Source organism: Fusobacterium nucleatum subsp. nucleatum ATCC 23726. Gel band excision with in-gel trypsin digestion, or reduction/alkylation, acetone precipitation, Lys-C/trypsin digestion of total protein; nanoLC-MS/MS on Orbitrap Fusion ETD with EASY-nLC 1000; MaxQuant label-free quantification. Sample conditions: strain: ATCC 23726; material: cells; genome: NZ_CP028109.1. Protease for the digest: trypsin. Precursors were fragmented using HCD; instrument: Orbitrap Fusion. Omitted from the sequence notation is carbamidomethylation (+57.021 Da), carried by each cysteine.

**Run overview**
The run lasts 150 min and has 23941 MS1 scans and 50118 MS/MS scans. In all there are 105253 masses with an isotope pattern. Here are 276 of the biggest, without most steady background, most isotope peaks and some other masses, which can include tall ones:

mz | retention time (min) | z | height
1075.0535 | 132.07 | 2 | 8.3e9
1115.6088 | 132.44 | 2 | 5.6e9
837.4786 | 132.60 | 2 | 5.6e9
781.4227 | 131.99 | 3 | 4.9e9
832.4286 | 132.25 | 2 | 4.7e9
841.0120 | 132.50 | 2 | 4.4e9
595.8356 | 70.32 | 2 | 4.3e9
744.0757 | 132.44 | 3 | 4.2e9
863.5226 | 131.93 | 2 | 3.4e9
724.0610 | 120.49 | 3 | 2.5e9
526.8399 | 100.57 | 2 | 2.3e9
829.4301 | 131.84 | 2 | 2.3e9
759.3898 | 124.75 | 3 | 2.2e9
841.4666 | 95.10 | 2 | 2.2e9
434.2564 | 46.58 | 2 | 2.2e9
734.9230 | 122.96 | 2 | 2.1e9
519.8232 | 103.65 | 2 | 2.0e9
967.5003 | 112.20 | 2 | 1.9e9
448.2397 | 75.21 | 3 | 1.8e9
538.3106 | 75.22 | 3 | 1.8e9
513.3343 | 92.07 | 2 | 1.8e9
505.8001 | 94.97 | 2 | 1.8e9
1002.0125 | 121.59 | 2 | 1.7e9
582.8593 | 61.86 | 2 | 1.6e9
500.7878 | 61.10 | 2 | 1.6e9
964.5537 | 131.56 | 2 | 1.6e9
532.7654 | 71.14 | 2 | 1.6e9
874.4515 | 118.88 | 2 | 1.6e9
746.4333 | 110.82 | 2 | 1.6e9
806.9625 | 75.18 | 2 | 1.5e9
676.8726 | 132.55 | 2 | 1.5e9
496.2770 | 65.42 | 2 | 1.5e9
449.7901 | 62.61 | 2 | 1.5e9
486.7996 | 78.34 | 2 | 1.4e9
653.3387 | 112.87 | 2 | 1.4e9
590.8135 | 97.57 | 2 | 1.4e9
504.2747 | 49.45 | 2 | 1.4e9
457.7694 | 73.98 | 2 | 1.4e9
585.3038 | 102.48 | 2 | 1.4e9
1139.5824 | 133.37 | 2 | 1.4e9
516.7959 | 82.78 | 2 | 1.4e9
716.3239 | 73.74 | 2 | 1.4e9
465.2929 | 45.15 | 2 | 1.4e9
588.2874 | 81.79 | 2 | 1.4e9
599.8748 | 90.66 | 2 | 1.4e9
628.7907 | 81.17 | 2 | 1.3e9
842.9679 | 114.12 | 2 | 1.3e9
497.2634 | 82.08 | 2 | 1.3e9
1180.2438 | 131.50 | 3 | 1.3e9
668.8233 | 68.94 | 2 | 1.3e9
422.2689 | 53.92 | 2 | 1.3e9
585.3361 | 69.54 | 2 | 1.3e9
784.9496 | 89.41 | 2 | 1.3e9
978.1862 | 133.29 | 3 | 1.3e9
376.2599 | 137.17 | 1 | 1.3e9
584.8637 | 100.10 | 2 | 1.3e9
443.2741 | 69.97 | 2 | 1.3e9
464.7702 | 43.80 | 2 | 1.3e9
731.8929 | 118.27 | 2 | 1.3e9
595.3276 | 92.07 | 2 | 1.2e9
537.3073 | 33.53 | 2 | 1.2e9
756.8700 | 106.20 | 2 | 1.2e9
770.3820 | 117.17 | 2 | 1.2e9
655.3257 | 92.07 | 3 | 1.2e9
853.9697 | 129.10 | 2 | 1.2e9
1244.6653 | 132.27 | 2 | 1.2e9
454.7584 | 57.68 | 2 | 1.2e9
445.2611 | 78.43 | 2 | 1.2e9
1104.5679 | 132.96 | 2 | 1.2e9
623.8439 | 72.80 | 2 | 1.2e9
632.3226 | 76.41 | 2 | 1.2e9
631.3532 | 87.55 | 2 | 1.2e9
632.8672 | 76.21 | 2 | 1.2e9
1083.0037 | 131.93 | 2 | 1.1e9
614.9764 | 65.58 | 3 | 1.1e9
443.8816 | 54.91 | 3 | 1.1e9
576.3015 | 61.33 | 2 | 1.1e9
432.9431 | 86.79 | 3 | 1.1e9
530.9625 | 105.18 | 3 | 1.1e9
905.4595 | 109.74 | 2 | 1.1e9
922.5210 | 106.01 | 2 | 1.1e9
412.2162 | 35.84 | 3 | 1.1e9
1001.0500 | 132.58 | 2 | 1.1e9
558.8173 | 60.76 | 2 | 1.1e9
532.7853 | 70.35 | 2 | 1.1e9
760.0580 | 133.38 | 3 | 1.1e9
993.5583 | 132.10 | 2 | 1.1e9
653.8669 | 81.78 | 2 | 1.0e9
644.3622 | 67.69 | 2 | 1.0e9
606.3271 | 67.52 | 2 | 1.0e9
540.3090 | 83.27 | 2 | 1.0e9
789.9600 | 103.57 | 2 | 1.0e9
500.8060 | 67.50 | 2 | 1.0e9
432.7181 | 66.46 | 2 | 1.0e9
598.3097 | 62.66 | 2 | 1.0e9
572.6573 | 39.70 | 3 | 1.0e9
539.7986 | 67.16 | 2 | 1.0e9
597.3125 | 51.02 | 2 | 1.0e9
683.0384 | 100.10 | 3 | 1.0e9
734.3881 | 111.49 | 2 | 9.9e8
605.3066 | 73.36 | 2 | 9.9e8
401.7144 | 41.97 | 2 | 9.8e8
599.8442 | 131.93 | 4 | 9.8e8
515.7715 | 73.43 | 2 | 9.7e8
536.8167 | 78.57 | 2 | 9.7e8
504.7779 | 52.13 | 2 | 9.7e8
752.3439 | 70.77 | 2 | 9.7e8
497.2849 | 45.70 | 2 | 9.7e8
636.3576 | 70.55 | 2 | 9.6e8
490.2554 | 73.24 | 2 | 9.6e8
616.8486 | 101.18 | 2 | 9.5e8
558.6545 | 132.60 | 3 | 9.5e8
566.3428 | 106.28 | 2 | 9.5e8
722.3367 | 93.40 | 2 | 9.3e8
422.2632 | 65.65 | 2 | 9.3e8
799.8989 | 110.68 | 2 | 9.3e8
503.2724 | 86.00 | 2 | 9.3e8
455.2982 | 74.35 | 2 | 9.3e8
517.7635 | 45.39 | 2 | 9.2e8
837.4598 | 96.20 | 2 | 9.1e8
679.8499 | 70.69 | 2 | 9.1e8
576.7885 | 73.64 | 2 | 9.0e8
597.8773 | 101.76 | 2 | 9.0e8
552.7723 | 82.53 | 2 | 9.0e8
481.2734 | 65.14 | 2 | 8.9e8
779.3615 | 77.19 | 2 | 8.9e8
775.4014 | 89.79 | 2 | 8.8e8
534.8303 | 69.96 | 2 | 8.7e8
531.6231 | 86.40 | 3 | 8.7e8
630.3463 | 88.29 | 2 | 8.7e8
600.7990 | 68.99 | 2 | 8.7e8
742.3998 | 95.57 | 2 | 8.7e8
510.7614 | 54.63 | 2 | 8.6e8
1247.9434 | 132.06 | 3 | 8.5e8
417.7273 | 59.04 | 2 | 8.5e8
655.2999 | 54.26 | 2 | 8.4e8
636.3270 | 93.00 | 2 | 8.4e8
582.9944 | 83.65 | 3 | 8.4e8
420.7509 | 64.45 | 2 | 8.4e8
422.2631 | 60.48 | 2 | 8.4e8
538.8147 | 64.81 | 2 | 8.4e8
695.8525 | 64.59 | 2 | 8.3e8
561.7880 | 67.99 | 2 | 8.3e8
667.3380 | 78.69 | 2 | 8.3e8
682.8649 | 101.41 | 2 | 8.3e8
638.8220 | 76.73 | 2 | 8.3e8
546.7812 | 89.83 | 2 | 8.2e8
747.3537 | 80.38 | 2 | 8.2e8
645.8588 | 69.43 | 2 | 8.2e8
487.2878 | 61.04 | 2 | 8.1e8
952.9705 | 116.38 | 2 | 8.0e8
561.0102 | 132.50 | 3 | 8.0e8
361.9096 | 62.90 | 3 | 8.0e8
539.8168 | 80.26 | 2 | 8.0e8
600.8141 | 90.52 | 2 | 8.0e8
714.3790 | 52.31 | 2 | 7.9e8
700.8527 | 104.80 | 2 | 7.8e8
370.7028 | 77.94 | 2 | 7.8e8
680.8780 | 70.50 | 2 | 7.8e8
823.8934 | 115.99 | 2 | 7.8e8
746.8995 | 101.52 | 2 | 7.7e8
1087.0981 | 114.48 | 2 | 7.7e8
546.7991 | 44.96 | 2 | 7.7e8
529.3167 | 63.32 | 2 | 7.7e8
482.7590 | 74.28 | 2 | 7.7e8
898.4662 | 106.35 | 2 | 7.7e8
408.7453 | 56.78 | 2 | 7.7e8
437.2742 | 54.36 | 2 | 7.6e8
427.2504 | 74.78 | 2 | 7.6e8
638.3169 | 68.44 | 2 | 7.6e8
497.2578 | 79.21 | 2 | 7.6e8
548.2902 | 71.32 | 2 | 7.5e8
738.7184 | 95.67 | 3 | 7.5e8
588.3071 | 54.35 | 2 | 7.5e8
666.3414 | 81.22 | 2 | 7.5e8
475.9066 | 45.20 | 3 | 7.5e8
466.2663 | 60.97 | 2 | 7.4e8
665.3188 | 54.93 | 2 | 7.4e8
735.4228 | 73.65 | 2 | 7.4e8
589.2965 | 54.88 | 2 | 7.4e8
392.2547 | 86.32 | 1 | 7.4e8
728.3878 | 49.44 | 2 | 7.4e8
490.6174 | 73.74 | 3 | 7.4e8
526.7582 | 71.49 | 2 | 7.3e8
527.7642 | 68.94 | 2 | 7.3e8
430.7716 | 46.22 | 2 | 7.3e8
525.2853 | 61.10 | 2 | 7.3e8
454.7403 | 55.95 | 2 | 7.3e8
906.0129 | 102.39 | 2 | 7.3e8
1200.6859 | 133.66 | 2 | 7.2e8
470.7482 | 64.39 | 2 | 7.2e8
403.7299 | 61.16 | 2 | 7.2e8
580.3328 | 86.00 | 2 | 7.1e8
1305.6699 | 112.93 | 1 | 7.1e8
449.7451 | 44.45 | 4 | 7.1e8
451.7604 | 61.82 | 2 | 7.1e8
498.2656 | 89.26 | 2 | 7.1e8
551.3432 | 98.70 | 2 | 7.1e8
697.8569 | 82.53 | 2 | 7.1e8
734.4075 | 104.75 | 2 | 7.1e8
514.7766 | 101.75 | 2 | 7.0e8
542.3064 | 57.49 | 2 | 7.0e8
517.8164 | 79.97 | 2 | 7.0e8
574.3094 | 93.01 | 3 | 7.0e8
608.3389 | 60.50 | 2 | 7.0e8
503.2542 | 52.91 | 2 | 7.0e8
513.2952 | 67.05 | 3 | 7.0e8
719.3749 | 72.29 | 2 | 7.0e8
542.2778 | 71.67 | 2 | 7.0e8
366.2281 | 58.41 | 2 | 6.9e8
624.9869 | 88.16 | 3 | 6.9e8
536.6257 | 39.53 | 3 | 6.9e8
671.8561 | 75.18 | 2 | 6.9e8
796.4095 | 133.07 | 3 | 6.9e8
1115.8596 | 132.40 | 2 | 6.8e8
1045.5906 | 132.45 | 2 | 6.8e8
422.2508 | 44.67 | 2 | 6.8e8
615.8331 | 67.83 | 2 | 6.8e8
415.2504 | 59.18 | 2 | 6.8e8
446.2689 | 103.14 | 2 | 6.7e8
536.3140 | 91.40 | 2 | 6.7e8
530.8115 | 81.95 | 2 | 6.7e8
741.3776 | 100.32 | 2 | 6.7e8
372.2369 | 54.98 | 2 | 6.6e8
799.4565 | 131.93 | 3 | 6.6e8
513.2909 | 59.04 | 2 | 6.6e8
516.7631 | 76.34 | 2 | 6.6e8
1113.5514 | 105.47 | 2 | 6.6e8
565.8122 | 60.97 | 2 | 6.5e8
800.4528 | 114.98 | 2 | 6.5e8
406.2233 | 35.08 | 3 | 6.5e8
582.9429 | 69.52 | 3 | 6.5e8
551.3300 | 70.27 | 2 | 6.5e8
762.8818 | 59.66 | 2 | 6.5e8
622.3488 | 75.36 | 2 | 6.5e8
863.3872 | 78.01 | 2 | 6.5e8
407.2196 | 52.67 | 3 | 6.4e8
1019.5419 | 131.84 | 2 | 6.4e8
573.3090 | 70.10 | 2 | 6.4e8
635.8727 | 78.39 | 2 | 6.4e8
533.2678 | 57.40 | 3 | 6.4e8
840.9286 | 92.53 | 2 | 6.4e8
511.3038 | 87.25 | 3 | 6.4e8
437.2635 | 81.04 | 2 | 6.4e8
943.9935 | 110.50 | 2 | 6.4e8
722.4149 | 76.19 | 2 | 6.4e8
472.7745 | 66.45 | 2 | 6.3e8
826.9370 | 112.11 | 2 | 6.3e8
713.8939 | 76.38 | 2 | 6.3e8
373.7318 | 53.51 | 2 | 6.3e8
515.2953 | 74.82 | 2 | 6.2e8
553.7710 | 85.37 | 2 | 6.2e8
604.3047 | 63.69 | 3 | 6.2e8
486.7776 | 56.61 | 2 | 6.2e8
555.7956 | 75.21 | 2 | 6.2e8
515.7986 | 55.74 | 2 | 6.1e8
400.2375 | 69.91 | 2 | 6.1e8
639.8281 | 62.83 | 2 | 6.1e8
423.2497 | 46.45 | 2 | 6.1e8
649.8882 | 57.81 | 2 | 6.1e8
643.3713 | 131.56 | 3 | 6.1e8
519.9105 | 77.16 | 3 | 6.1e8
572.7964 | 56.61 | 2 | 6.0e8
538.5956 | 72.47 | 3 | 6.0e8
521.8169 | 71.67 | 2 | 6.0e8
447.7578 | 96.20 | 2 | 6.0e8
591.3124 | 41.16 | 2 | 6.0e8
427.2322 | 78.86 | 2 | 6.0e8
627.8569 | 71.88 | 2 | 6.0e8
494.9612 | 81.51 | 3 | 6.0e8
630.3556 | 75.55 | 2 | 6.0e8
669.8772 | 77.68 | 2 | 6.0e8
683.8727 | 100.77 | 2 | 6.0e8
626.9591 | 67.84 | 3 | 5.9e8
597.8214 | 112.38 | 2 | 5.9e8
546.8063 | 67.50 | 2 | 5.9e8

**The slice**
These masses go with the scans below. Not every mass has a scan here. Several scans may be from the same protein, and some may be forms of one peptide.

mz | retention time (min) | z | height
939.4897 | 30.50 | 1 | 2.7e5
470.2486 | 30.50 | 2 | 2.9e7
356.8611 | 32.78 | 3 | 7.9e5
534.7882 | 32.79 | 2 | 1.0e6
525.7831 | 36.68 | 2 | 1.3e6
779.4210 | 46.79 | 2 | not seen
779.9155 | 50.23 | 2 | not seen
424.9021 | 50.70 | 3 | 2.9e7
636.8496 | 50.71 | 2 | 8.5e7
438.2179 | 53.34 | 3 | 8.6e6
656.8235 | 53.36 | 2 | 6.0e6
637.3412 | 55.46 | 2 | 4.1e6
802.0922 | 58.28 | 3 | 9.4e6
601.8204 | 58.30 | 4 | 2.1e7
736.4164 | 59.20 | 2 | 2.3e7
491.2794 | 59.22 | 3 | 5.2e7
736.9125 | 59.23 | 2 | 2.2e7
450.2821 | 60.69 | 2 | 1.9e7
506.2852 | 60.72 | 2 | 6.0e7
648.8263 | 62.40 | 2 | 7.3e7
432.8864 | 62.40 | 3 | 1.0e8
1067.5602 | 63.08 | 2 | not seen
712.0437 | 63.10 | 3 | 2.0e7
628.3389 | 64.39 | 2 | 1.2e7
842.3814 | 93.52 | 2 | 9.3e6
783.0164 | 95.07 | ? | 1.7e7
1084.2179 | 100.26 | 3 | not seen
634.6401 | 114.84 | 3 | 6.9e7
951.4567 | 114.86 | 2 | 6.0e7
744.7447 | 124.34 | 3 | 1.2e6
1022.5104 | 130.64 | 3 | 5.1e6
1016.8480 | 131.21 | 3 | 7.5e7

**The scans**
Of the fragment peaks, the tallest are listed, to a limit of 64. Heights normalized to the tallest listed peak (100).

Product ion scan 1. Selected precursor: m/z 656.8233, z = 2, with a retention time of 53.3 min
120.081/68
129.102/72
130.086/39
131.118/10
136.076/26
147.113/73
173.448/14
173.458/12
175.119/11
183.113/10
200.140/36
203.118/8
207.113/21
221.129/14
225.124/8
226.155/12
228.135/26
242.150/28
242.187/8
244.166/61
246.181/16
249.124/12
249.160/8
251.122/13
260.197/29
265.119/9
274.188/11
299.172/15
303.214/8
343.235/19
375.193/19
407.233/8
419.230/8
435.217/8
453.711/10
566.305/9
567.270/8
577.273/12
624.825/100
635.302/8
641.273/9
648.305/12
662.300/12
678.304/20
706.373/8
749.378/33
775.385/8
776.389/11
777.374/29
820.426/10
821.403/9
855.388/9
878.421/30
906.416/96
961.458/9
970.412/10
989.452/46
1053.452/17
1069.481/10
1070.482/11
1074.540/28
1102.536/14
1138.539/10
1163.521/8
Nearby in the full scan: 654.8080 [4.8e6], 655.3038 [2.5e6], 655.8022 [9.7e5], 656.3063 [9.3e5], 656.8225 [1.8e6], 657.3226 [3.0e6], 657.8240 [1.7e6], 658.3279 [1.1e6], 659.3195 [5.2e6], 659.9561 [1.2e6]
Ion assignments: 147.113 y1+, 260.197 y2+, 407.233 y3+, 375.193 y6++, 435.217 b3+, 678.304 b5+, 777.374 b6+, 906.416 b7+, 453.711 b7++, 1053.452 b8+, 129.102 y1-H2O+, 130.086 y1-NH3+, 242.187 y2-H2O+, 343.235 y3-CH4SO+, 989.452 b8-CH4SO+, 1102.536 b9-CH4SO+, 251.122 a2+, 749.378 a6+, 878.421 a7+, 624.825 p-CH4SO++, 648.305 p-NH3++, 120.081 imm(F)
Peptide call: FMRENVEM[+15.9949]LK, 0.99
From: Serine--tRNA ligase (serS, Q8RH11)

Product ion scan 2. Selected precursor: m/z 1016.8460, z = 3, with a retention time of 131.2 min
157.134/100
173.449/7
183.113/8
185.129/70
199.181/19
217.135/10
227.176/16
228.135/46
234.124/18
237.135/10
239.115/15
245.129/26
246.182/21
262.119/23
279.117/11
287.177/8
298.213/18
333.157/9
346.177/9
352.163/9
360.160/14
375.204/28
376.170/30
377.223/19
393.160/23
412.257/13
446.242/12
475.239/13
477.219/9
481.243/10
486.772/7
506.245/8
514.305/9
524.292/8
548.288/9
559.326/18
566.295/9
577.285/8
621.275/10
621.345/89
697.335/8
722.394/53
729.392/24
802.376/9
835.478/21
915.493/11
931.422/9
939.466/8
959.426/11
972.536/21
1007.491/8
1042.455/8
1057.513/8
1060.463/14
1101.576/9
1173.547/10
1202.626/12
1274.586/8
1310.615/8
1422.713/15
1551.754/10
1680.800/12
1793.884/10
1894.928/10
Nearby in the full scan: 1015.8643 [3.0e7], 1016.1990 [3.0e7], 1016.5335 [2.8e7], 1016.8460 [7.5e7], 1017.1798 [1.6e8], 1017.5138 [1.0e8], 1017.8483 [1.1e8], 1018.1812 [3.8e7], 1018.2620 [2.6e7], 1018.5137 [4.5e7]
Ion assignments: 246.182 y2+, 377.223 y3+, 524.292 y4+, 621.345 y5+, 722.394 y6+, 835.478 y7+, 972.536 y8+, 486.772 y8++, 1101.576 y9+, 1202.626 y10+, 1422.713 y12+, 1551.754 y13+, 1680.800 y14+, 1793.884 y15+, 1894.928 y16+, 185.129 b2+, 298.213 b3+, 412.257 b4+, 559.326 b5+, 1007.491 y17-H2O++, 1057.513 y18-NH3++, 157.134 a2+, 199.181 int(II-CO), 217.135 int(PF-CO), 227.176 int(II), 228.135 int(IN), 234.124 int(NF-CO), 237.135 int(VH), 239.115 int(HT), 245.129 int(PF), 262.119 int(NF), 279.117 int(FM), 346.177 int(TPF), 352.163 int(DVH), 360.160 int(MLD), 375.204 int(INF), 376.170 int(PFM), 393.160 int(NFM), 475.239 int(PFMV), 477.219 int(TPFM), 481.243 int(HTLE), 506.245 int(INFM)
Peptide call: AIINFMLDVHTLEEGYTEHITPFMVK, 0.50; else ALINFMLDVHTLEEGYTEHITPFMVK, 0.50
I/L variants: identical fragment masses.
From: Serine--tRNA ligase (serS, Q8RH11)

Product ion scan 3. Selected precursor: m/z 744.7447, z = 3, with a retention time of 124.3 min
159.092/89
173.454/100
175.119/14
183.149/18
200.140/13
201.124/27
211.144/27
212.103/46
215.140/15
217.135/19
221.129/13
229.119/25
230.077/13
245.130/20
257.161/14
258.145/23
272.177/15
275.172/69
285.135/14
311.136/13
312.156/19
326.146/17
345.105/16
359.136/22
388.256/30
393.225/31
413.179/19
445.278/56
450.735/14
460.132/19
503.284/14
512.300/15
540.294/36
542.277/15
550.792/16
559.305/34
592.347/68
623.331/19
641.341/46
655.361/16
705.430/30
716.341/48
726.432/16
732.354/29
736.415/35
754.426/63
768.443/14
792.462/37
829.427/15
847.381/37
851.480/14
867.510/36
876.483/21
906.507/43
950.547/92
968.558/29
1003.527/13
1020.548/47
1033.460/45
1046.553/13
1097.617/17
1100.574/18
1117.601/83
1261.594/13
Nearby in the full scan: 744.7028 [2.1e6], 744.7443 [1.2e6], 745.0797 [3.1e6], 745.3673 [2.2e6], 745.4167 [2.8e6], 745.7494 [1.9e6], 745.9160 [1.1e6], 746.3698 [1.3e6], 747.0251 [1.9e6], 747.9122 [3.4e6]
Ion assignments: 275.172 y3+, 388.256 y4+, 445.278 y5+, 592.347 y6+, 705.430 y7+, 792.462 y8+, 906.507 y9+, 1020.548 y10+, 1117.601 y11+, 559.305 y11++, 393.225 b4+, 540.294 b5+, 641.341 b6+, 754.426 b7+, 867.510 b8+, 968.558 b9+, 200.140 y2-H2O+, 201.124 y2-NH3+, 257.161 y3-H2O+, 258.145 y3-NH3+, 1003.527 y10-NH3+, 1100.574 y11-NH3+, 550.792 y11-NH3++, 623.331 b6-H2O+, 736.415 b7-H2O+, 950.547 b9-H2O+, 1097.617 b10-H2O+, 512.300 a5+, 726.432 a7+, 212.103 int(PN), 215.140 int(TL), 217.135 int(FP-CO), 245.130 int(FP), 285.135 int(HF), 326.146 int(PNN), 413.179 int(PNNS)
Peptide call: VGVHFTLLTFPNNSLFGIGAK, 0.99
From: Organic solvent tolerance protein OstA (HMPREF0397_0253, D5RAL8)
Probably mixed in: WGDFPIIAAGGIWDNDDIQK (3+, m/z 744.37): 359.136 b3+, 503.284 y4+, 716.341 b6+, 732.354 y6+, 829.427 b7+, 847.381 y7+, 1033.460 y8+

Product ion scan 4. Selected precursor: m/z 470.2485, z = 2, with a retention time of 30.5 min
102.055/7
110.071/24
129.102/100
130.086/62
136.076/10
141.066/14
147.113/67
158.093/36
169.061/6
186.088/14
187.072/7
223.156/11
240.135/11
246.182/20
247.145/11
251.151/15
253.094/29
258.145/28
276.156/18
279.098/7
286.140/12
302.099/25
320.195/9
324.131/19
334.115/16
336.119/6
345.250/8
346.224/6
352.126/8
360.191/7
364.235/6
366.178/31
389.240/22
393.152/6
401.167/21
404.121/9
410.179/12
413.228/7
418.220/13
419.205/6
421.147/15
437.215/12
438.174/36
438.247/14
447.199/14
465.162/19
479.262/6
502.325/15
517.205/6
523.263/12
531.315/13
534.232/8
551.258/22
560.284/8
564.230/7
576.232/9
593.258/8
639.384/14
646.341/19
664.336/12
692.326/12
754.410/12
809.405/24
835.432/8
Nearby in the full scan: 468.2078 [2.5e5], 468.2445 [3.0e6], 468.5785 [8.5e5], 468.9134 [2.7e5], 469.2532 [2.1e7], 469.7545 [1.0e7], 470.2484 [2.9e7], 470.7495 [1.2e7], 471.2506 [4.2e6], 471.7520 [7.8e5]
Ion assignments: 147.113 y1+, 276.156 y2+, 389.240 y3+, 502.325 y4+, 639.384 y5+, 320.195 y5++, 754.410 y6+, 413.228 y7++, 186.088 b2+, 438.174 b4+, 551.258 b5+, 664.336 b6+, 129.102 y1-H2O+, 130.086 y1-NH3+, 258.145 y2-H2O+, 169.061 b2-NH3+, 421.147 b4-NH3+, 534.232 b5-NH3+, 158.093 a2+, 410.179 a4+, 523.263 a5+, 187.072 int(AD), 223.156 int(HI-CO), 251.151 int(HI), 253.094 int(DH), 324.131 int(ADH), 364.235 int(HII), 366.178 int(DHI), 437.215 int(ADHI), 479.262 int(DHII), 102.055 imm(E), 110.071 imm(H)
Peptide call: NADHIIEK, 0.99
From: Serine--tRNA ligase (serS, Q8RH11)
Probably mixed in: KYDGEVVK (2+, m/z 469.25): 246.182 y2+, 345.250 y3+, 531.315 y5+, 593.258 b5+, 646.341 y6+, 692.326 b6+, 809.405 y7+

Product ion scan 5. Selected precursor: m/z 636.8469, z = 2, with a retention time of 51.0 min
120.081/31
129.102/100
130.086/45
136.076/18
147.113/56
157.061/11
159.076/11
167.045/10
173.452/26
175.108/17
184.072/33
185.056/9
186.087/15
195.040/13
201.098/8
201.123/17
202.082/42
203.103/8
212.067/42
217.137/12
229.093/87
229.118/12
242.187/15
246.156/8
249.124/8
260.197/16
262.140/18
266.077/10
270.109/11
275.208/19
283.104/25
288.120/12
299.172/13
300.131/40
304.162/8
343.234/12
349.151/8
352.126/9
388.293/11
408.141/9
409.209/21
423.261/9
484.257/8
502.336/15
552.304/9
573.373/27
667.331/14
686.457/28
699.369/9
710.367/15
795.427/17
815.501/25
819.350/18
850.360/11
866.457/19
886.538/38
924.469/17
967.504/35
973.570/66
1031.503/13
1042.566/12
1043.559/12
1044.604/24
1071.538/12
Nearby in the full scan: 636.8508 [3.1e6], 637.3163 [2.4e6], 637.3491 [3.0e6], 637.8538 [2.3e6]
Ion assignments: 147.113 y1+, 275.208 y2+, 388.293 y3+, 502.336 y4+, 573.373 y5+, 686.457 y6+, 815.501 y7+, 886.538 y8+, 973.570 y9+, 1044.604 y10+, 229.093 b2+, 300.131 b3+, 129.102 y1-H2O+, 130.086 y1-NH3+, 212.067 b2-NH3+, 283.104 b3-NH3+, 201.098 a2+, 159.076 int(AS), 186.087 int(NA), 242.187 int(LK), 270.109 int(SAE-H2O), 288.120 int(SAE), 299.172 int(IAN)
Peptide call: NNASAEIANLKK, 0.99
From: Serine--tRNA ligase (serS, Q8RH11)
Probably mixed in: SNFEKDEYLK (2+, m/z 636.81): 202.082 b2+, 260.197 y2+, 349.151 b3+, 423.261 y3+, 552.304 y4+, 667.331 y5+, 795.427 y6+, 850.360 b7+, 924.469 y7+, 1071.538 y8+

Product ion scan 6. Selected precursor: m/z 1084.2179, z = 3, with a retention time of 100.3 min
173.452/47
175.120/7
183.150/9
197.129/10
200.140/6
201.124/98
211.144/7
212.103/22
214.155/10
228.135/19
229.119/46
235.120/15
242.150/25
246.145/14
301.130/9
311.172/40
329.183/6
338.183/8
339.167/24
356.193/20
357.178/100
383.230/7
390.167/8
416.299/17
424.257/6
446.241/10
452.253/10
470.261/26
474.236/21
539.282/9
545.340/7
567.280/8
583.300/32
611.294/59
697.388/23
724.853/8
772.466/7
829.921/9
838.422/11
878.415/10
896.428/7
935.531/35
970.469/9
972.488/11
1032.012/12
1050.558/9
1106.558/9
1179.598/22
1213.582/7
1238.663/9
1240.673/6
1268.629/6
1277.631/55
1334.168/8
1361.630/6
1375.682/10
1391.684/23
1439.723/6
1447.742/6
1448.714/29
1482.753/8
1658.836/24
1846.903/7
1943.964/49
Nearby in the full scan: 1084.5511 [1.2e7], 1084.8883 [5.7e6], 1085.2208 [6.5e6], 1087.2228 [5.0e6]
Ion assignments: 416.299 y3+, 545.340 y4+, 772.466 y6+, 935.531 y7+, 1050.558 y8+, 1179.598 y9+, 1391.684 y11+, 1448.714 y12+, 724.853 y12++, 1658.836 y14+, 829.921 y14++, 1846.903 y16+, 1943.964 y17+, 972.488 y17++, 1277.631 y22++, 1334.168 y23++, 1447.742 y25++, 229.119 b2+, 357.178 b3+, 470.261 b4+, 697.388 b6+, 200.140 y3-NH3++, 1032.012 y18-H2O++, 1268.629 y22-H2O++, 339.167 b3-H2O+, 452.253 b4-H2O+, 567.280 b5-NH3+, 201.124 a2+, 329.183 a3+, 183.150 int(IP-CO), 211.144 int(IP), 212.103 int(PN), 214.155 int(IQ-CO), 228.135 int(LN), 235.120 int(HP), 242.150 int(IQ), 301.130 int(YH), 311.172 int(PNV), 356.193 int(QLN), 424.257 int(IPNV), 474.236 int(PNVY), 611.294 int(PNVYH)
Peptide call: DIQLNIPNVYHPSTPIGPDEDYNLEIRK, 0.99
From: Serine--tRNA ligase (serS, Q8RH11)

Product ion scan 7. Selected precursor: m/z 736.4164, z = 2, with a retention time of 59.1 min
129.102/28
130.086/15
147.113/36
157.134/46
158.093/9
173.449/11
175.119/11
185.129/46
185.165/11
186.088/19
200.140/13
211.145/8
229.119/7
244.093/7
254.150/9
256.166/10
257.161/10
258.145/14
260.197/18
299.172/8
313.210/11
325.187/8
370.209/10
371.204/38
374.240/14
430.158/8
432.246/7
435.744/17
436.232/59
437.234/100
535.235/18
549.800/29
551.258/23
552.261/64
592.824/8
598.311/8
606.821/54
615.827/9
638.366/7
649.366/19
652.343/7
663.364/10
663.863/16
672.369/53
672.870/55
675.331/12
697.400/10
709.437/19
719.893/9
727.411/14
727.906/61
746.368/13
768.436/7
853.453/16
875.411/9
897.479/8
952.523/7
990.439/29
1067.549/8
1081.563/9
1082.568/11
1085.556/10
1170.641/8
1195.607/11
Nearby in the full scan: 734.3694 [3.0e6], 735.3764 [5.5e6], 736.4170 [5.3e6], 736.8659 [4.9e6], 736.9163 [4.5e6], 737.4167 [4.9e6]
Ion assignments: 147.113 y1+, 260.197 y2+, 374.240 y3+, 313.210 b2+, 435.744 b7++, 549.800 b9++, 606.821 b10++, 663.364 b11++, 129.102 y1-H2O+, 130.086 y1-NH3+, 649.366 y11-H2O++, 853.453 b7-NH3+, 952.523 b8-NH3+, 1081.563 b9-NH3+, 1195.607 b10-NH3+, 598.311 b10-NH3++, 727.411 p-H2O++, 727.906 p-NH3++, 663.863 b11++ M+1, 1082.568 b9-NH3+ M+1
Peptide call: RREVLSEVENLK, 0.90
From: Serine--tRNA ligase (serS, Q8RH11)

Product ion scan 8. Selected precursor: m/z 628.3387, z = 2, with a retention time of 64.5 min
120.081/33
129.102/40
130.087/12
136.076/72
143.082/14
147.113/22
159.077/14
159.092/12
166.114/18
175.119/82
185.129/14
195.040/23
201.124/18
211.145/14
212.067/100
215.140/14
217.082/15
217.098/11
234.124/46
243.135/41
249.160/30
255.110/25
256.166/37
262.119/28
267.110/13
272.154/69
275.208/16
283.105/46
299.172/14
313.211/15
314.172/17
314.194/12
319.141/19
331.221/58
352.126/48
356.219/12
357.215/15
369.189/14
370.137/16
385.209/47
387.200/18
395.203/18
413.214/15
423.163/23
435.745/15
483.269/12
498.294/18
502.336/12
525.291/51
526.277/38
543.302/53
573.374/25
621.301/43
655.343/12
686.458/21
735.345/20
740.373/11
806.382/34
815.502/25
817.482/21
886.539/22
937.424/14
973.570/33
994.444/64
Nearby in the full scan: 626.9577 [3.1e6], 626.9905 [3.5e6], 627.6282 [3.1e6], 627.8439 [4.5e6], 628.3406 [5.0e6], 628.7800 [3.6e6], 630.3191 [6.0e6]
Ion assignments: 147.113 y1+, 275.208 y2+, 502.336 y4+, 573.374 y5+, 686.458 y6+, 815.502 y7+, 886.539 y8+, 973.570 y9+, 212.067 b2+, 283.105 b3+, 370.137 b4+, 129.102 y1-H2O+, 130.087 y1-NH3+, 195.040 b2-NH3+, 352.126 b4-H2O+, 423.163 b5-H2O+, 255.110 a3+, 299.172 int(IAN), 314.172 int(AEI), 385.209 int(AEIA)
Peptide call: N[-17.0265]NASAEIANLKK, 0.35; else NN[-17.0265]ASAEIANLKK, 0.35; else none of these, 0.30
These differ only in where the modification sits.
From: Serine--tRNA ligase (serS, Q8RH11), if the peptide is right

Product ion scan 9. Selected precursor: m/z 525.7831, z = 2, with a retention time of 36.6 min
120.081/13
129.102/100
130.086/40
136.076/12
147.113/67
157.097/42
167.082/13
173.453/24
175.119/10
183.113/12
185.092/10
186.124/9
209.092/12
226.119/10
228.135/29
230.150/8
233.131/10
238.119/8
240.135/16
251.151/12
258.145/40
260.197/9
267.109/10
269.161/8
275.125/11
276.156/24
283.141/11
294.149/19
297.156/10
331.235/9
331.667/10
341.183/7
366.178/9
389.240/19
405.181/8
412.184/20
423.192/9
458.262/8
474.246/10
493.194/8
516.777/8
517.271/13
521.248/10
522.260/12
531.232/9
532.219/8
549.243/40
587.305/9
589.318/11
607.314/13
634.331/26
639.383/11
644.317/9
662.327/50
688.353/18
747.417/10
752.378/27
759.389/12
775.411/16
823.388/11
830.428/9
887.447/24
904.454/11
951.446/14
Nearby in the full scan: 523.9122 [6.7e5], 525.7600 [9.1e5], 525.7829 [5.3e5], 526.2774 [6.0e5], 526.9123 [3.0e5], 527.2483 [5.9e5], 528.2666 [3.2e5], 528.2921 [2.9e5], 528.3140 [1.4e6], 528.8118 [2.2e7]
Relative to scan 4, this peptide measures about 111.07 Da heavier. Shared peaks include scan 4's y1+, y2+, y3+ and y5+. Moved by the same mass: that scan's b2+ to 297.156 (b3+ here), b4+ to 549.243 (b5+ here), b5+ to 662.327 (b6+ here), b6+ to 775.411 (b7+ here).
Ion assignments: 147.113 y1+, 276.156 y2+, 389.240 y3+, 639.383 y5+, 226.119 b2+, 297.156 b3+, 412.184 b4+, 549.243 b5+, 275.125 b5++, 662.327 b6+, 331.667 b6++, 775.411 b7+, 904.454 b8+, 129.102 y1-H2O+, 130.086 y1-NH3+, 258.145 y2-H2O+, 209.092 b2-NH3+, 531.232 b5-H2O+, 532.219 b5-NH3+, 644.317 b6-H2O+, 269.161 a3+, 521.248 a5+, 634.331 a6+, 747.417 a7+, 516.777 p-H2O++, 517.271 p-NH3++, 251.151 int(HI), 366.178 int(DHI)
Peptide call: KN[-17.0265]ADHIIEK, 0.75; else none of these, 0.25
From: Serine--tRNA ligase (serS, Q8RH11), if the peptide is right

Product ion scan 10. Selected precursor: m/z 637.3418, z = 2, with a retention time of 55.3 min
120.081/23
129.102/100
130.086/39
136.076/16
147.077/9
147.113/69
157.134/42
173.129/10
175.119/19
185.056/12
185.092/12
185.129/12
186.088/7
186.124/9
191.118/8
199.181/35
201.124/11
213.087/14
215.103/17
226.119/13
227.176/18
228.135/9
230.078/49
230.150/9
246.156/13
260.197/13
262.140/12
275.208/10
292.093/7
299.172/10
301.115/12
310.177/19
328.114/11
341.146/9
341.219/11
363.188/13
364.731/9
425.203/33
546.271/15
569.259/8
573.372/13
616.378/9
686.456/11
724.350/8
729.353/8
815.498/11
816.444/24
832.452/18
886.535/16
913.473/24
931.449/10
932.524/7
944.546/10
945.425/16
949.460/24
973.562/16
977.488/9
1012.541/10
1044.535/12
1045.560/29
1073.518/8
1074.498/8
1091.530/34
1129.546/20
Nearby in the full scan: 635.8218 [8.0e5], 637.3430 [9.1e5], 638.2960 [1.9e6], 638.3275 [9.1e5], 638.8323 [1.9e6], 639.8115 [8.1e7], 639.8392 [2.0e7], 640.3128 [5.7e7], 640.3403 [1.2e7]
Compared with scan 5, the neutral mass is about 0.99 Da heavier. Recurring here: scan 5's y1+, y2+, y5+, y6+, y7+, y8+ and y9+. Shifted by that mass: scan 5's b2+ to 230.078, b3+ to 301.115.
Ion assignments: 147.113 y1+, 275.208 y2+, 573.372 y5+, 686.456 y6+, 815.498 y7+, 886.535 y8+, 973.562 y9+, 230.078 b2+, 301.115 b3+, 129.102 y1-H2O+, 130.086 y1-NH3+, 299.172 int(IAN)
Peptide call: NN[+0.9840]ASAEIANLKK, 0.75; else N[+0.9840]NASAEIANLKK, 0.20
These differ only in where the modification sits.
From: Serine--tRNA ligase (serS, Q8RH11)

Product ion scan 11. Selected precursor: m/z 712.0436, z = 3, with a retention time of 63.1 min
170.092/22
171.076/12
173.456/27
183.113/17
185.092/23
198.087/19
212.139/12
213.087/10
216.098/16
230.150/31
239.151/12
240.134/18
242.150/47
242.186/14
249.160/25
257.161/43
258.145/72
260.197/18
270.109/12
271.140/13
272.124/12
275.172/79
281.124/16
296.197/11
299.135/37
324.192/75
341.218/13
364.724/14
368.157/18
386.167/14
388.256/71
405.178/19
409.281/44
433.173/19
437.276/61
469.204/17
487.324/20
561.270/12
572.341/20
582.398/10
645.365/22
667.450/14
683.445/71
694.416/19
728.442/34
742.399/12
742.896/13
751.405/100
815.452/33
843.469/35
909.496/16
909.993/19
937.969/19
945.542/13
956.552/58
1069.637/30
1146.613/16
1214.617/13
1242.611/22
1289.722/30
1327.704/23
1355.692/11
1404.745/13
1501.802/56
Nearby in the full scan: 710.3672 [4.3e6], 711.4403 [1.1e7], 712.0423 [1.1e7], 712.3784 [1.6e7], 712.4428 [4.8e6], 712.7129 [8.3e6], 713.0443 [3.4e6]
Ion assignments: 260.197 y2+, 388.256 y3+, 572.341 y5+, 728.442 y6+, 364.724 y6++, 843.469 y7+, 956.552 y8+, 1069.637 y9+, 1289.722 y11+, 645.365 y11++, 1404.745 y12+, 1501.802 y13+, 751.405 y13++, 815.452 y14++, 909.496 y16++, 216.098 b3+, 937.969 b18++, 242.186 y2-H2O+, 742.399 y13-H2O++, 742.896 y13-NH3++, 198.087 b3-H2O+, 299.135 b4-H2O+, 386.167 b5-H2O+, 270.109 int(PDG), 433.173 int(PDGY), 909.993 y16++ M+1
Peptide call: GGTTSTKPDGYLLDRPSQLK, 0.99
From: Organic solvent tolerance protein OstA (HMPREF0397_0253, D5RAL8)

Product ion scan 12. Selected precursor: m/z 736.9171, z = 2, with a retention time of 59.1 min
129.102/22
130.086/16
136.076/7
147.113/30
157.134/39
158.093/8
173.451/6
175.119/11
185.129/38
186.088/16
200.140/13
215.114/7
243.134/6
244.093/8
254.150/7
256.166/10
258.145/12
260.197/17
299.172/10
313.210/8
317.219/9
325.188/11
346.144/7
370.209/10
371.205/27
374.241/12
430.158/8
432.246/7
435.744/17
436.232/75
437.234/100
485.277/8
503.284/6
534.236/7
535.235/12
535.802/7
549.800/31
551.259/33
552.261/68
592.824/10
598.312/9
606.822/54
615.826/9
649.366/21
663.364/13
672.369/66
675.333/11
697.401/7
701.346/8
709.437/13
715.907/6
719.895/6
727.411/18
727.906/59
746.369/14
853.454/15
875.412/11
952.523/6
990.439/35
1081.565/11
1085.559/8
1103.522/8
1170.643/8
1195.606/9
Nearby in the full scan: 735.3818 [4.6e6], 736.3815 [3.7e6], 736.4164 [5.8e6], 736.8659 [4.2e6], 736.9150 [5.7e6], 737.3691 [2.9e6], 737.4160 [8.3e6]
Ion assignments: 147.113 y1+, 260.197 y2+, 374.241 y3+, 503.284 y4+, 313.210 b2+, 435.744 b7++, 485.277 b8++, 549.800 b9++, 606.822 b10++, 663.364 b11++, 129.102 y1-H2O+, 130.086 y1-NH3+, 649.366 y11-H2O++, 853.454 b7-NH3+, 952.523 b8-NH3+, 1081.565 b9-NH3+, 1195.606 b10-NH3+, 598.312 b10-NH3++, 727.411 p-H2O++, 727.906 p-NH3++
Peptide call: RREVLSEVENLK selected as M+1, 0.99
From: Serine--tRNA ligase (serS, Q8RH11)

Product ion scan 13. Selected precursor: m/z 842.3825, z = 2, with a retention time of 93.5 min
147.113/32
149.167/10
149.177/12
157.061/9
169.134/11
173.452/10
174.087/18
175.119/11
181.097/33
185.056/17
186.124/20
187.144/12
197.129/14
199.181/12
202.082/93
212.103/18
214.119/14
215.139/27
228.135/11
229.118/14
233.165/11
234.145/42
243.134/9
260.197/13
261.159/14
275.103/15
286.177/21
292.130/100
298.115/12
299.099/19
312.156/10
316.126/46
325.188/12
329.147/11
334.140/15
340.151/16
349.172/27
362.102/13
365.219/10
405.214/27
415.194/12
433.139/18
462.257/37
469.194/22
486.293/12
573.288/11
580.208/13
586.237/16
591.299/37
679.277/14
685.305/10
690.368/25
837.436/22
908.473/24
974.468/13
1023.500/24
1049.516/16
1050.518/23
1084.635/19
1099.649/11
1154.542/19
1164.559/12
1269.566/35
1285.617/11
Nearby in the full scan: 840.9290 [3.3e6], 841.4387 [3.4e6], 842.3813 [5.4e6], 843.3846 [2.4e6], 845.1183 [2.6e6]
Ion assignments: 147.113 y1+, 234.145 y2+, 349.172 y3+, 462.257 y4+, 591.299 y5+, 690.368 y6+, 837.436 y7+, 908.473 y8+, 1023.500 y9+, 1154.542 y10+, 1269.566 y11+, 202.082 b2+, 316.126 b3+, 415.194 b4+, 573.288 y5-H2O+, 185.056 b2-NH3+, 298.115 b3-H2O+, 299.099 b3-NH3+, 174.087 a2+, 186.124 int(NV-CO), 214.119 int(NV), 215.139 int(EL-CO), 229.118 int(VE), 243.134 int(EL), 329.147 int(NVD), 334.140 int(DAF), 362.102 int(DMD), 433.139 int(DMDA)
Peptide call: NSNVDMDAFVELDSK, 0.99
From: Serine--tRNA ligase (serS, Q8RH11)

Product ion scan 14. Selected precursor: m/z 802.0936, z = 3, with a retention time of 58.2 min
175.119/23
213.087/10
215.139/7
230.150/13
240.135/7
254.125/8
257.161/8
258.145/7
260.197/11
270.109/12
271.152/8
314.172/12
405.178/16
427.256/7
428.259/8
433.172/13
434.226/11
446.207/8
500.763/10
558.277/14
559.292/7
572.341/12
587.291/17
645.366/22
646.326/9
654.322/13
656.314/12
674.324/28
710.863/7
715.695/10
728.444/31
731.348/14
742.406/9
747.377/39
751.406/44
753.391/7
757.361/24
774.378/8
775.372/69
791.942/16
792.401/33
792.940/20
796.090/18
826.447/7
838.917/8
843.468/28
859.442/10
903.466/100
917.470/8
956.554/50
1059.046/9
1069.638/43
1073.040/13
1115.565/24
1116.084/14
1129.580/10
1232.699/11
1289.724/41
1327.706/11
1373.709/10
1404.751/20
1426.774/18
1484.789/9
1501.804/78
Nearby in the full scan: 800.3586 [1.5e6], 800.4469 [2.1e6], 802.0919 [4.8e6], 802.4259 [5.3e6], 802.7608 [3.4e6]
Against scan 11, the neutral mass is about 270.15 Da heavier. Shared peaks include scan 11's y7+, y8+, y9+, y11+, y11++, y12+, y13+ and y13++. Shifted by that mass, divided by the ion's charge: scan 11's b18++ to 1073.040 (b20++ here).
Ion assignments: 260.197 y2+, 572.341 y5+, 728.444 y6+, 843.468 y7+, 956.554 y8+, 1069.638 y9+, 1232.699 y10+, 1289.724 y11+, 645.366 y11++, 1404.751 y12+, 1501.804 y13+, 751.406 y13++, 271.152 b2+, 587.291 b6+, 674.324 b7+, 775.372 b8+, 903.466 b9+, 500.763 b10++, 558.277 b11++, 838.917 b16++, 1073.040 b20++, 1129.580 b21++, 826.447 y7-NH3+, 1484.789 y13-NH3+, 742.406 y13-H2O++, 1059.046 y20-NH3++, 254.125 b2-NH3+, 656.314 b7-H2O+, 757.361 b8-H2O+, 559.292 a6+, 646.326 a7+, 747.377 a8+, 796.090 p-H2O+++, 213.087 int(PD), 230.150 int(TK), 270.109 int(PDG), 433.172 int(PDGY)
Peptide call: NRGGTTSTKPDGYLLDRPSQLK, 0.99
From: Organic solvent tolerance protein OstA (HMPREF0397_0253, D5RAL8)

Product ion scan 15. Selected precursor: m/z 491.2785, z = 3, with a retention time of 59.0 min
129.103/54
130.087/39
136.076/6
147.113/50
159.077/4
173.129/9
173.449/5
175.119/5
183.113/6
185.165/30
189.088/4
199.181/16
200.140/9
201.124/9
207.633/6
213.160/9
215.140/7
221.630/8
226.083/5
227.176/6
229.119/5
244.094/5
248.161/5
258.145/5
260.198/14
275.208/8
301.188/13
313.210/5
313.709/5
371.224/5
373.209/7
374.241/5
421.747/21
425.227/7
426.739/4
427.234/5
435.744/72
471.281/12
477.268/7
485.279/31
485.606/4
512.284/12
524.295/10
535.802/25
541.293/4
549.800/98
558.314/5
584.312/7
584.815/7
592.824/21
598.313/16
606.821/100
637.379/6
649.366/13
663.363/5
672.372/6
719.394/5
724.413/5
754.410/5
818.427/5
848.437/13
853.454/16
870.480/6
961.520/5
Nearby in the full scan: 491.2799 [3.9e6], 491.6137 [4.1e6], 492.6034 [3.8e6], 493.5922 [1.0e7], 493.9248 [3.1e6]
Same neutral mass as scan 7, in a different charge state and at about the same time. Recurring here: scan 7's b2+, b7++, b9++, b10++, b11++, y1+, y2+ and y3+.
Ion assignments: 147.113 y1+, 260.198 y2+, 374.241 y3+, 818.427 y7+, 313.210 b2+, 221.630 b3++, 371.224 b6++, 870.480 b7+, 435.744 b7++, 485.279 b8++, 549.800 b9++, 606.821 b10++, 663.363 b11++, 129.103 y1-H2O+, 130.087 y1-NH3+, 649.366 y11-H2O++, 425.227 b3-NH3+, 524.295 b4-NH3+, 637.379 b5-NH3+, 724.413 b6-NH3+, 853.454 b7-NH3+, 426.739 b7-H2O++, 427.234 b7-NH3++, 598.313 b10-NH3++, 485.606 p-NH3+++, 173.129 int(LS-CO), 183.113 int(LS-H2O), 185.165 int(VL-CO), 201.124 int(LS), 213.160 int(VL), 226.083 int(EN-H2O), 229.119 int(EV), 244.094 int(EN)
Peptide call: RREVLSEVENLK, 0.99
From: Serine--tRNA ligase (serS, Q8RH11)

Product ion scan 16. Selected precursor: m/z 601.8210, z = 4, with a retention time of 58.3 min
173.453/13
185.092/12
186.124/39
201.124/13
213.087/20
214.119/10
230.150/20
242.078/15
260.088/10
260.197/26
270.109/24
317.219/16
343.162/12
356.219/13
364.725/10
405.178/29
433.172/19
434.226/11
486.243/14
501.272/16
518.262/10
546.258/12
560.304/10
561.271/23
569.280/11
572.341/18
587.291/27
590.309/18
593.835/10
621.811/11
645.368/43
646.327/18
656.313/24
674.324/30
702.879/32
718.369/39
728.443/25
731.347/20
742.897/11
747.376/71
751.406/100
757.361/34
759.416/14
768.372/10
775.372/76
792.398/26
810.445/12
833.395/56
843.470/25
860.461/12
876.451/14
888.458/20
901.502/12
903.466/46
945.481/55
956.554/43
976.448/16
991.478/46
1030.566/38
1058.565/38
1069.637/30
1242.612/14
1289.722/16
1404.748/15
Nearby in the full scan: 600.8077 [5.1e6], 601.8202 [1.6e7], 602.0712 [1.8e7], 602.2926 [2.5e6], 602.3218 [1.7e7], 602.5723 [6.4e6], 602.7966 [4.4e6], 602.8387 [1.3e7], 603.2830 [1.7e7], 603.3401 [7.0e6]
The same neutral mass as scan 14, at another charge and at about the same time. The peaks in common include that scan's y6+, y7+, y8+, y9+, y11+, y11++, y12+ and y13++.
Ion assignments: 260.197 y2+, 572.341 y5+, 728.443 y6+, 364.725 y6++, 843.470 y7+, 956.554 y8+, 1069.637 y9+, 1289.722 y11+, 645.368 y11++, 1404.748 y12+, 702.879 y12++, 751.406 y13++, 501.272 y13+++, 486.243 b5+, 587.291 b6+, 674.324 b7+, 775.372 b8+, 903.466 b9+, 742.897 y13-NH3++, 1058.565 y20-H2O++, 569.280 b6-H2O+, 656.313 b7-H2O+, 757.361 b8-H2O+, 646.327 a7+, 747.376 a8+, 185.092 int(PS), 213.087 int(PD), 230.150 int(TK), 270.109 int(PDG), 433.172 int(PDGY), 546.258 int(PDGYL)
Peptide call: NRGGTTSTKPDGYLLDRPSQLK, 0.99
From: Organic solvent tolerance protein OstA (HMPREF0397_0253, D5RAL8)

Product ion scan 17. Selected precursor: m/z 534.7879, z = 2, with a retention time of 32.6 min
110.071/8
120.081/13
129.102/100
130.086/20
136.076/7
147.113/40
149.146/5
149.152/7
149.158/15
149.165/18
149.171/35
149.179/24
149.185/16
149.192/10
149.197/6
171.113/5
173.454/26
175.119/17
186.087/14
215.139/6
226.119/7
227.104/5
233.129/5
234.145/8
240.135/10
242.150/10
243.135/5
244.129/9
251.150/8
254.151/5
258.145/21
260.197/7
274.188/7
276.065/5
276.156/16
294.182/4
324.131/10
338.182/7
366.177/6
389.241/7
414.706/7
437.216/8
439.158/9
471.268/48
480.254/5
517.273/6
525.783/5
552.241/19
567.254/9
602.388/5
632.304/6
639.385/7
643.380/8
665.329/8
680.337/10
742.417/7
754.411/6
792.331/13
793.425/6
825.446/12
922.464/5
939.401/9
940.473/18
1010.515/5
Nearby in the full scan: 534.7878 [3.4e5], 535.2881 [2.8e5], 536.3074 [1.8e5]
Relative to scan 4, the neutral mass is about 129.08 Da heavier. Recurring here: scan 4's y1+, y2+, y3+, y5+ and y6+. Moved by the same mass: that scan's b4+ to 567.254 (b5+ here), b5+ to 680.337 (b6+ here), b6+ to 793.425 (b7+ here).
Ion assignments: 147.113 y1+, 276.156 y2+, 389.241 y3+, 639.385 y5+, 754.411 y6+, 825.446 y7+, 940.473 y8+, 244.129 b2+, 567.254 b5+, 680.337 b6+, 793.425 b7+, 922.464 b8+, 129.102 y1-H2O+, 130.086 y1-NH3+, 258.145 y2-H2O+, 226.119 b2-H2O+, 227.104 b2-NH3+, 525.783 p-H2O++, 324.131 int(ADH), 366.177 int(DHI), 437.216 int(ADHI), 439.158 int(N[+0.9840]ADH), 110.071 imm(H)
Peptide call: KN[+0.9840]ADHIIEK, 0.99
From: Serine--tRNA ligase (serS, Q8RH11)

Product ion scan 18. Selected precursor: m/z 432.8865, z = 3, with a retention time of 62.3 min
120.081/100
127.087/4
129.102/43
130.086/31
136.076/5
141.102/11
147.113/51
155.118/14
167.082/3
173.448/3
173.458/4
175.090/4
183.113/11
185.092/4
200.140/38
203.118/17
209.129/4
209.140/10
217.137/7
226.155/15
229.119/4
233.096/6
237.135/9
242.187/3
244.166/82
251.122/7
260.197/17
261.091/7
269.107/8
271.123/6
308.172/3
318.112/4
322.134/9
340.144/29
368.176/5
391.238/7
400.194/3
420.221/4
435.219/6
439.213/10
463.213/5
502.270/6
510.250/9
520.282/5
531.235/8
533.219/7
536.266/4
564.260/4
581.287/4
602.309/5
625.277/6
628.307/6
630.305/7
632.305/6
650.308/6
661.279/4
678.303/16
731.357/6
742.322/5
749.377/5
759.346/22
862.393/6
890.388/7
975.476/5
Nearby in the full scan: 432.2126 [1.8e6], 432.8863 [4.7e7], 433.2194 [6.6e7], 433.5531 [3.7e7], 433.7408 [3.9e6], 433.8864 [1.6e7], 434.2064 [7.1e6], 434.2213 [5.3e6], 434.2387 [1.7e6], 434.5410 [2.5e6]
Relative to scan 1, this peptide measures about 15.99 Da lighter. The peaks in common include scan 1's b3+, b5+, y1+ and y2+. Moved by the same mass: scan 1's y3+ to 391.238.
Ion assignments: 147.113 y1+, 260.197 y2+, 391.238 y3+, 520.282 y4+, 435.219 b3+, 564.260 b4+, 678.303 b5+, 129.102 y1-H2O+, 130.086 y1-NH3+, 242.187 y2-H2O+, 502.270 y4-H2O+, 661.279 b5-NH3+, 251.122 a2+, 536.266 a4+, 650.308 a5+, 400.194 int(REN), 531.235 int(MREN), 120.081 imm(F)
Peptide call: FMRENVEMLK, 0.99
From: Serine--tRNA ligase (serS, Q8RH11)

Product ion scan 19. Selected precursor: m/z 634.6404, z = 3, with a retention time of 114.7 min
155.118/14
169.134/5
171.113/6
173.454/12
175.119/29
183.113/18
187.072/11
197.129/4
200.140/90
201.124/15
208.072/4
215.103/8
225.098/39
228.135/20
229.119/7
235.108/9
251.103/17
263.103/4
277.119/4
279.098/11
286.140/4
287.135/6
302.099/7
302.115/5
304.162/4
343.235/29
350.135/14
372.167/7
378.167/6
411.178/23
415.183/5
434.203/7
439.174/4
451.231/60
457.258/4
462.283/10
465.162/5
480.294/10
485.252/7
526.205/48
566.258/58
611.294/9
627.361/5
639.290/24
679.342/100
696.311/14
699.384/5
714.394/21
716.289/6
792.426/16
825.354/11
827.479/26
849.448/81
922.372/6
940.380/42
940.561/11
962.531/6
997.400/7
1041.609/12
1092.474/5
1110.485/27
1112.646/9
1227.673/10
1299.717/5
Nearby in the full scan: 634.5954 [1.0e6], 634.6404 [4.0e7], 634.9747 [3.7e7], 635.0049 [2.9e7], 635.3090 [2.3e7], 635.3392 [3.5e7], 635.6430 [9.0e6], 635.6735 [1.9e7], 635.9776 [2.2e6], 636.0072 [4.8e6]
Ion assignments: 175.119 y1+, 304.162 y2+, 451.231 y3+, 566.258 y4+, 679.342 y5+, 792.426 y6+, 849.448 y7+, 962.531 y8+, 225.098 b2+, 411.178 b3+, 526.205 b4+, 639.290 b5+, 696.311 b6+, 825.354 b7+, 940.380 b8+, 1110.485 b10+, 287.135 y2-NH3+, 434.203 y3-NH3+, 922.372 b8-H2O+, 1092.474 b10-H2O+, 611.294 a5+, 171.113 int(IG), 187.072 int(GE), 201.124 int(DI-CO), 229.119 int(DI), 235.108 int(DF-CO), 263.103 int(DF), 277.119 int(FE), 286.140 int(DIG), 302.099 int(GED), 302.115 int(WD), 415.183 int(DIGE), 439.174 int(HWD)
Peptide call: SHWDIGEDLGILDFER, 0.99
From: Serine--tRNA ligase (serS, Q8RH11)

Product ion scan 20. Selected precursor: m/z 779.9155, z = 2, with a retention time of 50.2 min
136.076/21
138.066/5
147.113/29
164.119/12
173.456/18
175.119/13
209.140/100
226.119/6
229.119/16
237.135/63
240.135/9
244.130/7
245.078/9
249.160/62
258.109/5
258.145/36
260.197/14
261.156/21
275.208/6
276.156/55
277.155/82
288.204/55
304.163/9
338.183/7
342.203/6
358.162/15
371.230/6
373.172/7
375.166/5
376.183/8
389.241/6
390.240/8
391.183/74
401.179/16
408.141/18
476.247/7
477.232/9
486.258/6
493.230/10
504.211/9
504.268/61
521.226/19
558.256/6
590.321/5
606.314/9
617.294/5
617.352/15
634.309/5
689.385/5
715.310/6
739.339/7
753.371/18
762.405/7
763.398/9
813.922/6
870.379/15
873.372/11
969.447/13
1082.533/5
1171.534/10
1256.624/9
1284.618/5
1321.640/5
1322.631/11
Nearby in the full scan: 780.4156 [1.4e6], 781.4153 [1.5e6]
Ion assignments: 147.113 y1+, 275.208 y2+, 401.179 b3+, 873.372 b8+, 1171.534 b11+, 1284.618 b12+, 1256.624 a12+
Peptide call: ERN[+0.9840]NASAEIANLKK, 0.35; else none of these, 0.65
From: Serine--tRNA ligase (serS, Q8RH11), if the peptide is right

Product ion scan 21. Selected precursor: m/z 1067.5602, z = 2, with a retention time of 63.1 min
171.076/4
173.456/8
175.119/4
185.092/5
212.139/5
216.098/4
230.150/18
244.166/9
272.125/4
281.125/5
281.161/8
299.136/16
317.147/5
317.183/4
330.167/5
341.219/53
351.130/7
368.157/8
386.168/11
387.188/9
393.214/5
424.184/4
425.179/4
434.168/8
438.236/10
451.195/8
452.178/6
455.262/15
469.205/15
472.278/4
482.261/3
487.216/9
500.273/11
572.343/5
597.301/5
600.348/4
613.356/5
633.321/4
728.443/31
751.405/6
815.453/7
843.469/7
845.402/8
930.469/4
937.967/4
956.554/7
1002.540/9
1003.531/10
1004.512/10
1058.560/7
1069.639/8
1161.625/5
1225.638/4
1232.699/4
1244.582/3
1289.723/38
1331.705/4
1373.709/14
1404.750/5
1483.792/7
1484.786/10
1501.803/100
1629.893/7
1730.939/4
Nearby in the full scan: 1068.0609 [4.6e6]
The same neutral mass as scan 11, in a different charge state and at about the same time. The peaks in common include scan 11's y7+, y8+, y9+, y11+, y12+, y13+, y13++ and y14++.
Ion assignments: 572.343 y5+, 728.443 y6+, 843.469 y7+, 956.554 y8+, 1069.639 y9+, 1232.699 y10+, 1289.723 y11+, 1404.750 y12+, 1501.803 y13+, 751.405 y13++, 1629.893 y14+, 815.453 y14++, 1730.939 y15+, 216.098 b3+, 317.147 b4+, 633.321 b7+, 845.402 b9+, 937.967 b18++, 1483.792 y13-H2O+, 1484.786 y13-NH3+, 299.136 b4-H2O+, 386.168 b5-H2O+, 487.216 b6-H2O+, 1058.560 p-H2O++, 185.092 int(PS), 212.139 int(TK-H2O), 230.150 int(TK), 317.183 int(STK)
Peptide call: GGTTSTKPDGYLLDRPSQLK, 0.99
From: Organic solvent tolerance protein OstA (HMPREF0397_0253, D5RAL8)

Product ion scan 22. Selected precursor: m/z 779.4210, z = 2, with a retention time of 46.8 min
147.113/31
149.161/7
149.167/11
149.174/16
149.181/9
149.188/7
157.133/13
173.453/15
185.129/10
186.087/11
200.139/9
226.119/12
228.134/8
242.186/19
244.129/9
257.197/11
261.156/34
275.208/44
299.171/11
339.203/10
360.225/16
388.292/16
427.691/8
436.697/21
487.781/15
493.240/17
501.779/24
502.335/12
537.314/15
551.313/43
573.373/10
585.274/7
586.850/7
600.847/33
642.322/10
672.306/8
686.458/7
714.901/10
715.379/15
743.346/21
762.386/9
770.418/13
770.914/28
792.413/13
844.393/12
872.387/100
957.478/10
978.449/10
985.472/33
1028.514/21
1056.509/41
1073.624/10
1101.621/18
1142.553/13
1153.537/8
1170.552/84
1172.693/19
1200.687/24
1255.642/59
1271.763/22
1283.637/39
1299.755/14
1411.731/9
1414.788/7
Compared with scan 5, this peptide measures about 285.15 Da heavier. Shared peaks include that scan's y1+, y2+, y3+, y4+, y5+ and y6+. Shifted by that mass: that scan's b3+ to 585.274 (b5+ here).
Ion assignments: 147.113 y1+, 275.208 y2+, 388.292 y3+, 502.335 y4+, 573.373 y5+, 686.458 y6+, 714.901 y13++, 585.274 b5+, 672.306 b6+, 743.346 b7+, 872.387 b8+, 436.697 b8++, 985.472 b9+, 493.240 b9++, 1056.509 b10+, 1170.552 b11+, 1283.637 b12+, 642.322 b12++, 1411.731 b13+, 257.197 y2-H2O+, 427.691 b8-H2O++, 844.393 a8+, 957.478 a9+, 1028.514 a10+, 1142.553 a11+, 1255.642 a12+, 770.418 p-H2O++, 770.914 p-NH3++, 157.133 int(IA-CO), 185.129 int(IA), 186.087 int(NA), 200.139 int(NL-CO), 228.134 int(NL), 242.186 int(LK), 299.171 int(IAN)
Peptide call: ERNNASAEIANLKK, 0.99
From: Serine--tRNA ligase (serS, Q8RH11)

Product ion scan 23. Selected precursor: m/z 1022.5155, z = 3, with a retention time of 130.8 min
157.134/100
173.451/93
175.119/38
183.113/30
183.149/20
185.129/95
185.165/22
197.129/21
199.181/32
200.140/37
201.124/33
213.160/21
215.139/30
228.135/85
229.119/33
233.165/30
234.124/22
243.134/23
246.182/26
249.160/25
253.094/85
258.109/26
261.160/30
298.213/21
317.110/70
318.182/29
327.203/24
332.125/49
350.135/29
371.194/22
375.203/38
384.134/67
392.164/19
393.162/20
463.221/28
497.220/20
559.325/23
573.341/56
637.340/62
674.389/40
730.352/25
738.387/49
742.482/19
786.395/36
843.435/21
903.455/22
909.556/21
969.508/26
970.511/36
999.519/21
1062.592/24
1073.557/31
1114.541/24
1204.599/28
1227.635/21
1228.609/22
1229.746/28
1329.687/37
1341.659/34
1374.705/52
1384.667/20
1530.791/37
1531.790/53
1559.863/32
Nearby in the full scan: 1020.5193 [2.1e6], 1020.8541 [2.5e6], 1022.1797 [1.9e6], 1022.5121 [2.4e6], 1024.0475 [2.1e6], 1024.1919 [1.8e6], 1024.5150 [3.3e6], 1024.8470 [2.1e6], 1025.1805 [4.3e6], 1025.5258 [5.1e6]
Ion assignments: 246.182 y2+, 637.340 y5+, 738.387 y6+, 185.129 b2+, 298.213 b3+, 559.325 b5+, 573.341 y5-CH4SO+, 674.389 y6-CH4SO+, 1374.705 y12-CH4SO+, 157.134 a2+
Peptide call: AIINFMLDVHTLEEGYTEHITPFM[+15.9949]VK selected as M+1, 0.30; else ALINFMLDVHTLEEGYTEHITPFM[+15.9949]VK selected as M+1, 0.30; else none of these, 0.40
I/L variants: identical fragment masses.
From: Serine--tRNA ligase (serS, Q8RH11), if the peptide is right

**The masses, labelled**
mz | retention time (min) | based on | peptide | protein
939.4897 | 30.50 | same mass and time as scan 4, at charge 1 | NADHIIEK | serS
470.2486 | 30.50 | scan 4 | NADHIIEK | serS
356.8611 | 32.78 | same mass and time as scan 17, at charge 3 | KN[+0.9840]ADHIIEK | serS
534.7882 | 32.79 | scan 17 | KN[+0.9840]ADHIIEK | serS
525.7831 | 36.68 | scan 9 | KN[-17.0265]ADHIIEK (uncertain) | serS, if the peptide is right
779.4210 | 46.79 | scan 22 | ERNNASAEIANLKK | serS
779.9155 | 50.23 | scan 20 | ERN[+0.9840]NASAEIANLKK (only a guess) | serS, if the peptide is right
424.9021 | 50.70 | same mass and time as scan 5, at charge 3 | NNASAEIANLKK | serS
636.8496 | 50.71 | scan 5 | NNASAEIANLKK | serS
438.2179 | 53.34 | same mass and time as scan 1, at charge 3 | FMRENVEM[+15.9949]LK | serS
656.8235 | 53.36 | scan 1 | FMRENVEM[+15.9949]LK | serS
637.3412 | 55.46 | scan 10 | NN[+0.9840]ASAEIANLKK (site uncertain) | serS
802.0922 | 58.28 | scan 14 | NRGGTTSTKPDGYLLDRPSQLK | Organic solvent tolerance protein OstA (D5RAL8)
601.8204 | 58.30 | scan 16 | NRGGTTSTKPDGYLLDRPSQLK | Organic solvent tolerance protein OstA (D5RAL8)
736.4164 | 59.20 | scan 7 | RREVLSEVENLK | serS
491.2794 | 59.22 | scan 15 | RREVLSEVENLK | serS
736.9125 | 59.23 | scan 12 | RREVLSEVENLK selected as M+1 | serS
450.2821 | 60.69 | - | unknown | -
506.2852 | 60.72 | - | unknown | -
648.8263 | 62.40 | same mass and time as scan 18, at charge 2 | FMRENVEMLK | serS
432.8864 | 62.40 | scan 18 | FMRENVEMLK | serS
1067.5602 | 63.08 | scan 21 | GGTTSTKPDGYLLDRPSQLK | Organic solvent tolerance protein OstA (D5RAL8)
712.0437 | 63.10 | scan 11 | GGTTSTKPDGYLLDRPSQLK | Organic solvent tolerance protein OstA (D5RAL8)
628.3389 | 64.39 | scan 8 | N[-17.0265]NASAEIANLKK (only a guess) | serS, if the peptide is right
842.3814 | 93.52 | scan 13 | NSNVDMDAFVELDSK | serS
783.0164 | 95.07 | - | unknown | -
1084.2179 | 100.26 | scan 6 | DIQLNIPNVYHPSTPIGPDEDYNLEIRK | serS
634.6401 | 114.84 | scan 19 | SHWDIGEDLGILDFER | serS
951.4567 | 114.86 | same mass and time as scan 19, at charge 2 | SHWDIGEDLGILDFER | serS
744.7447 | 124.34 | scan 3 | VGVHFTLLTFPNNSLFGIGAK | Organic solvent tolerance protein OstA (D5RAL8)
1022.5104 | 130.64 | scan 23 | AIINFMLDVHTLEEGYTEHITPFM[+15.9949]VK selected as M+1 (only a guess) | serS, if the peptide is right
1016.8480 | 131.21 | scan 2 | AIINFMLDVHTLEEGYTEHITPFMVK (I or L uncertain) | serS

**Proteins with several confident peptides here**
- Scans 1, 2, 4, 5, 6, 7, 10, 12, 13, 15, 17, 18, 19 and 22: 10 peptides of Serine--tRNA ligase (serS, Q8RH11). These scans cover residues 6-15, 22-48, 50-63, 66-74, 98-125, 138-153 and 175-200 of its 421 residues. Scans 8, 9, 20 and 23 may belong here too.
- Scans 3, 11, 14, 16 and 21: 3 peptides of Organic solvent tolerance protein OstA (HMPREF0397_0253, D5RAL8). These scans cover residues 1123-1165 of its 1168 residues.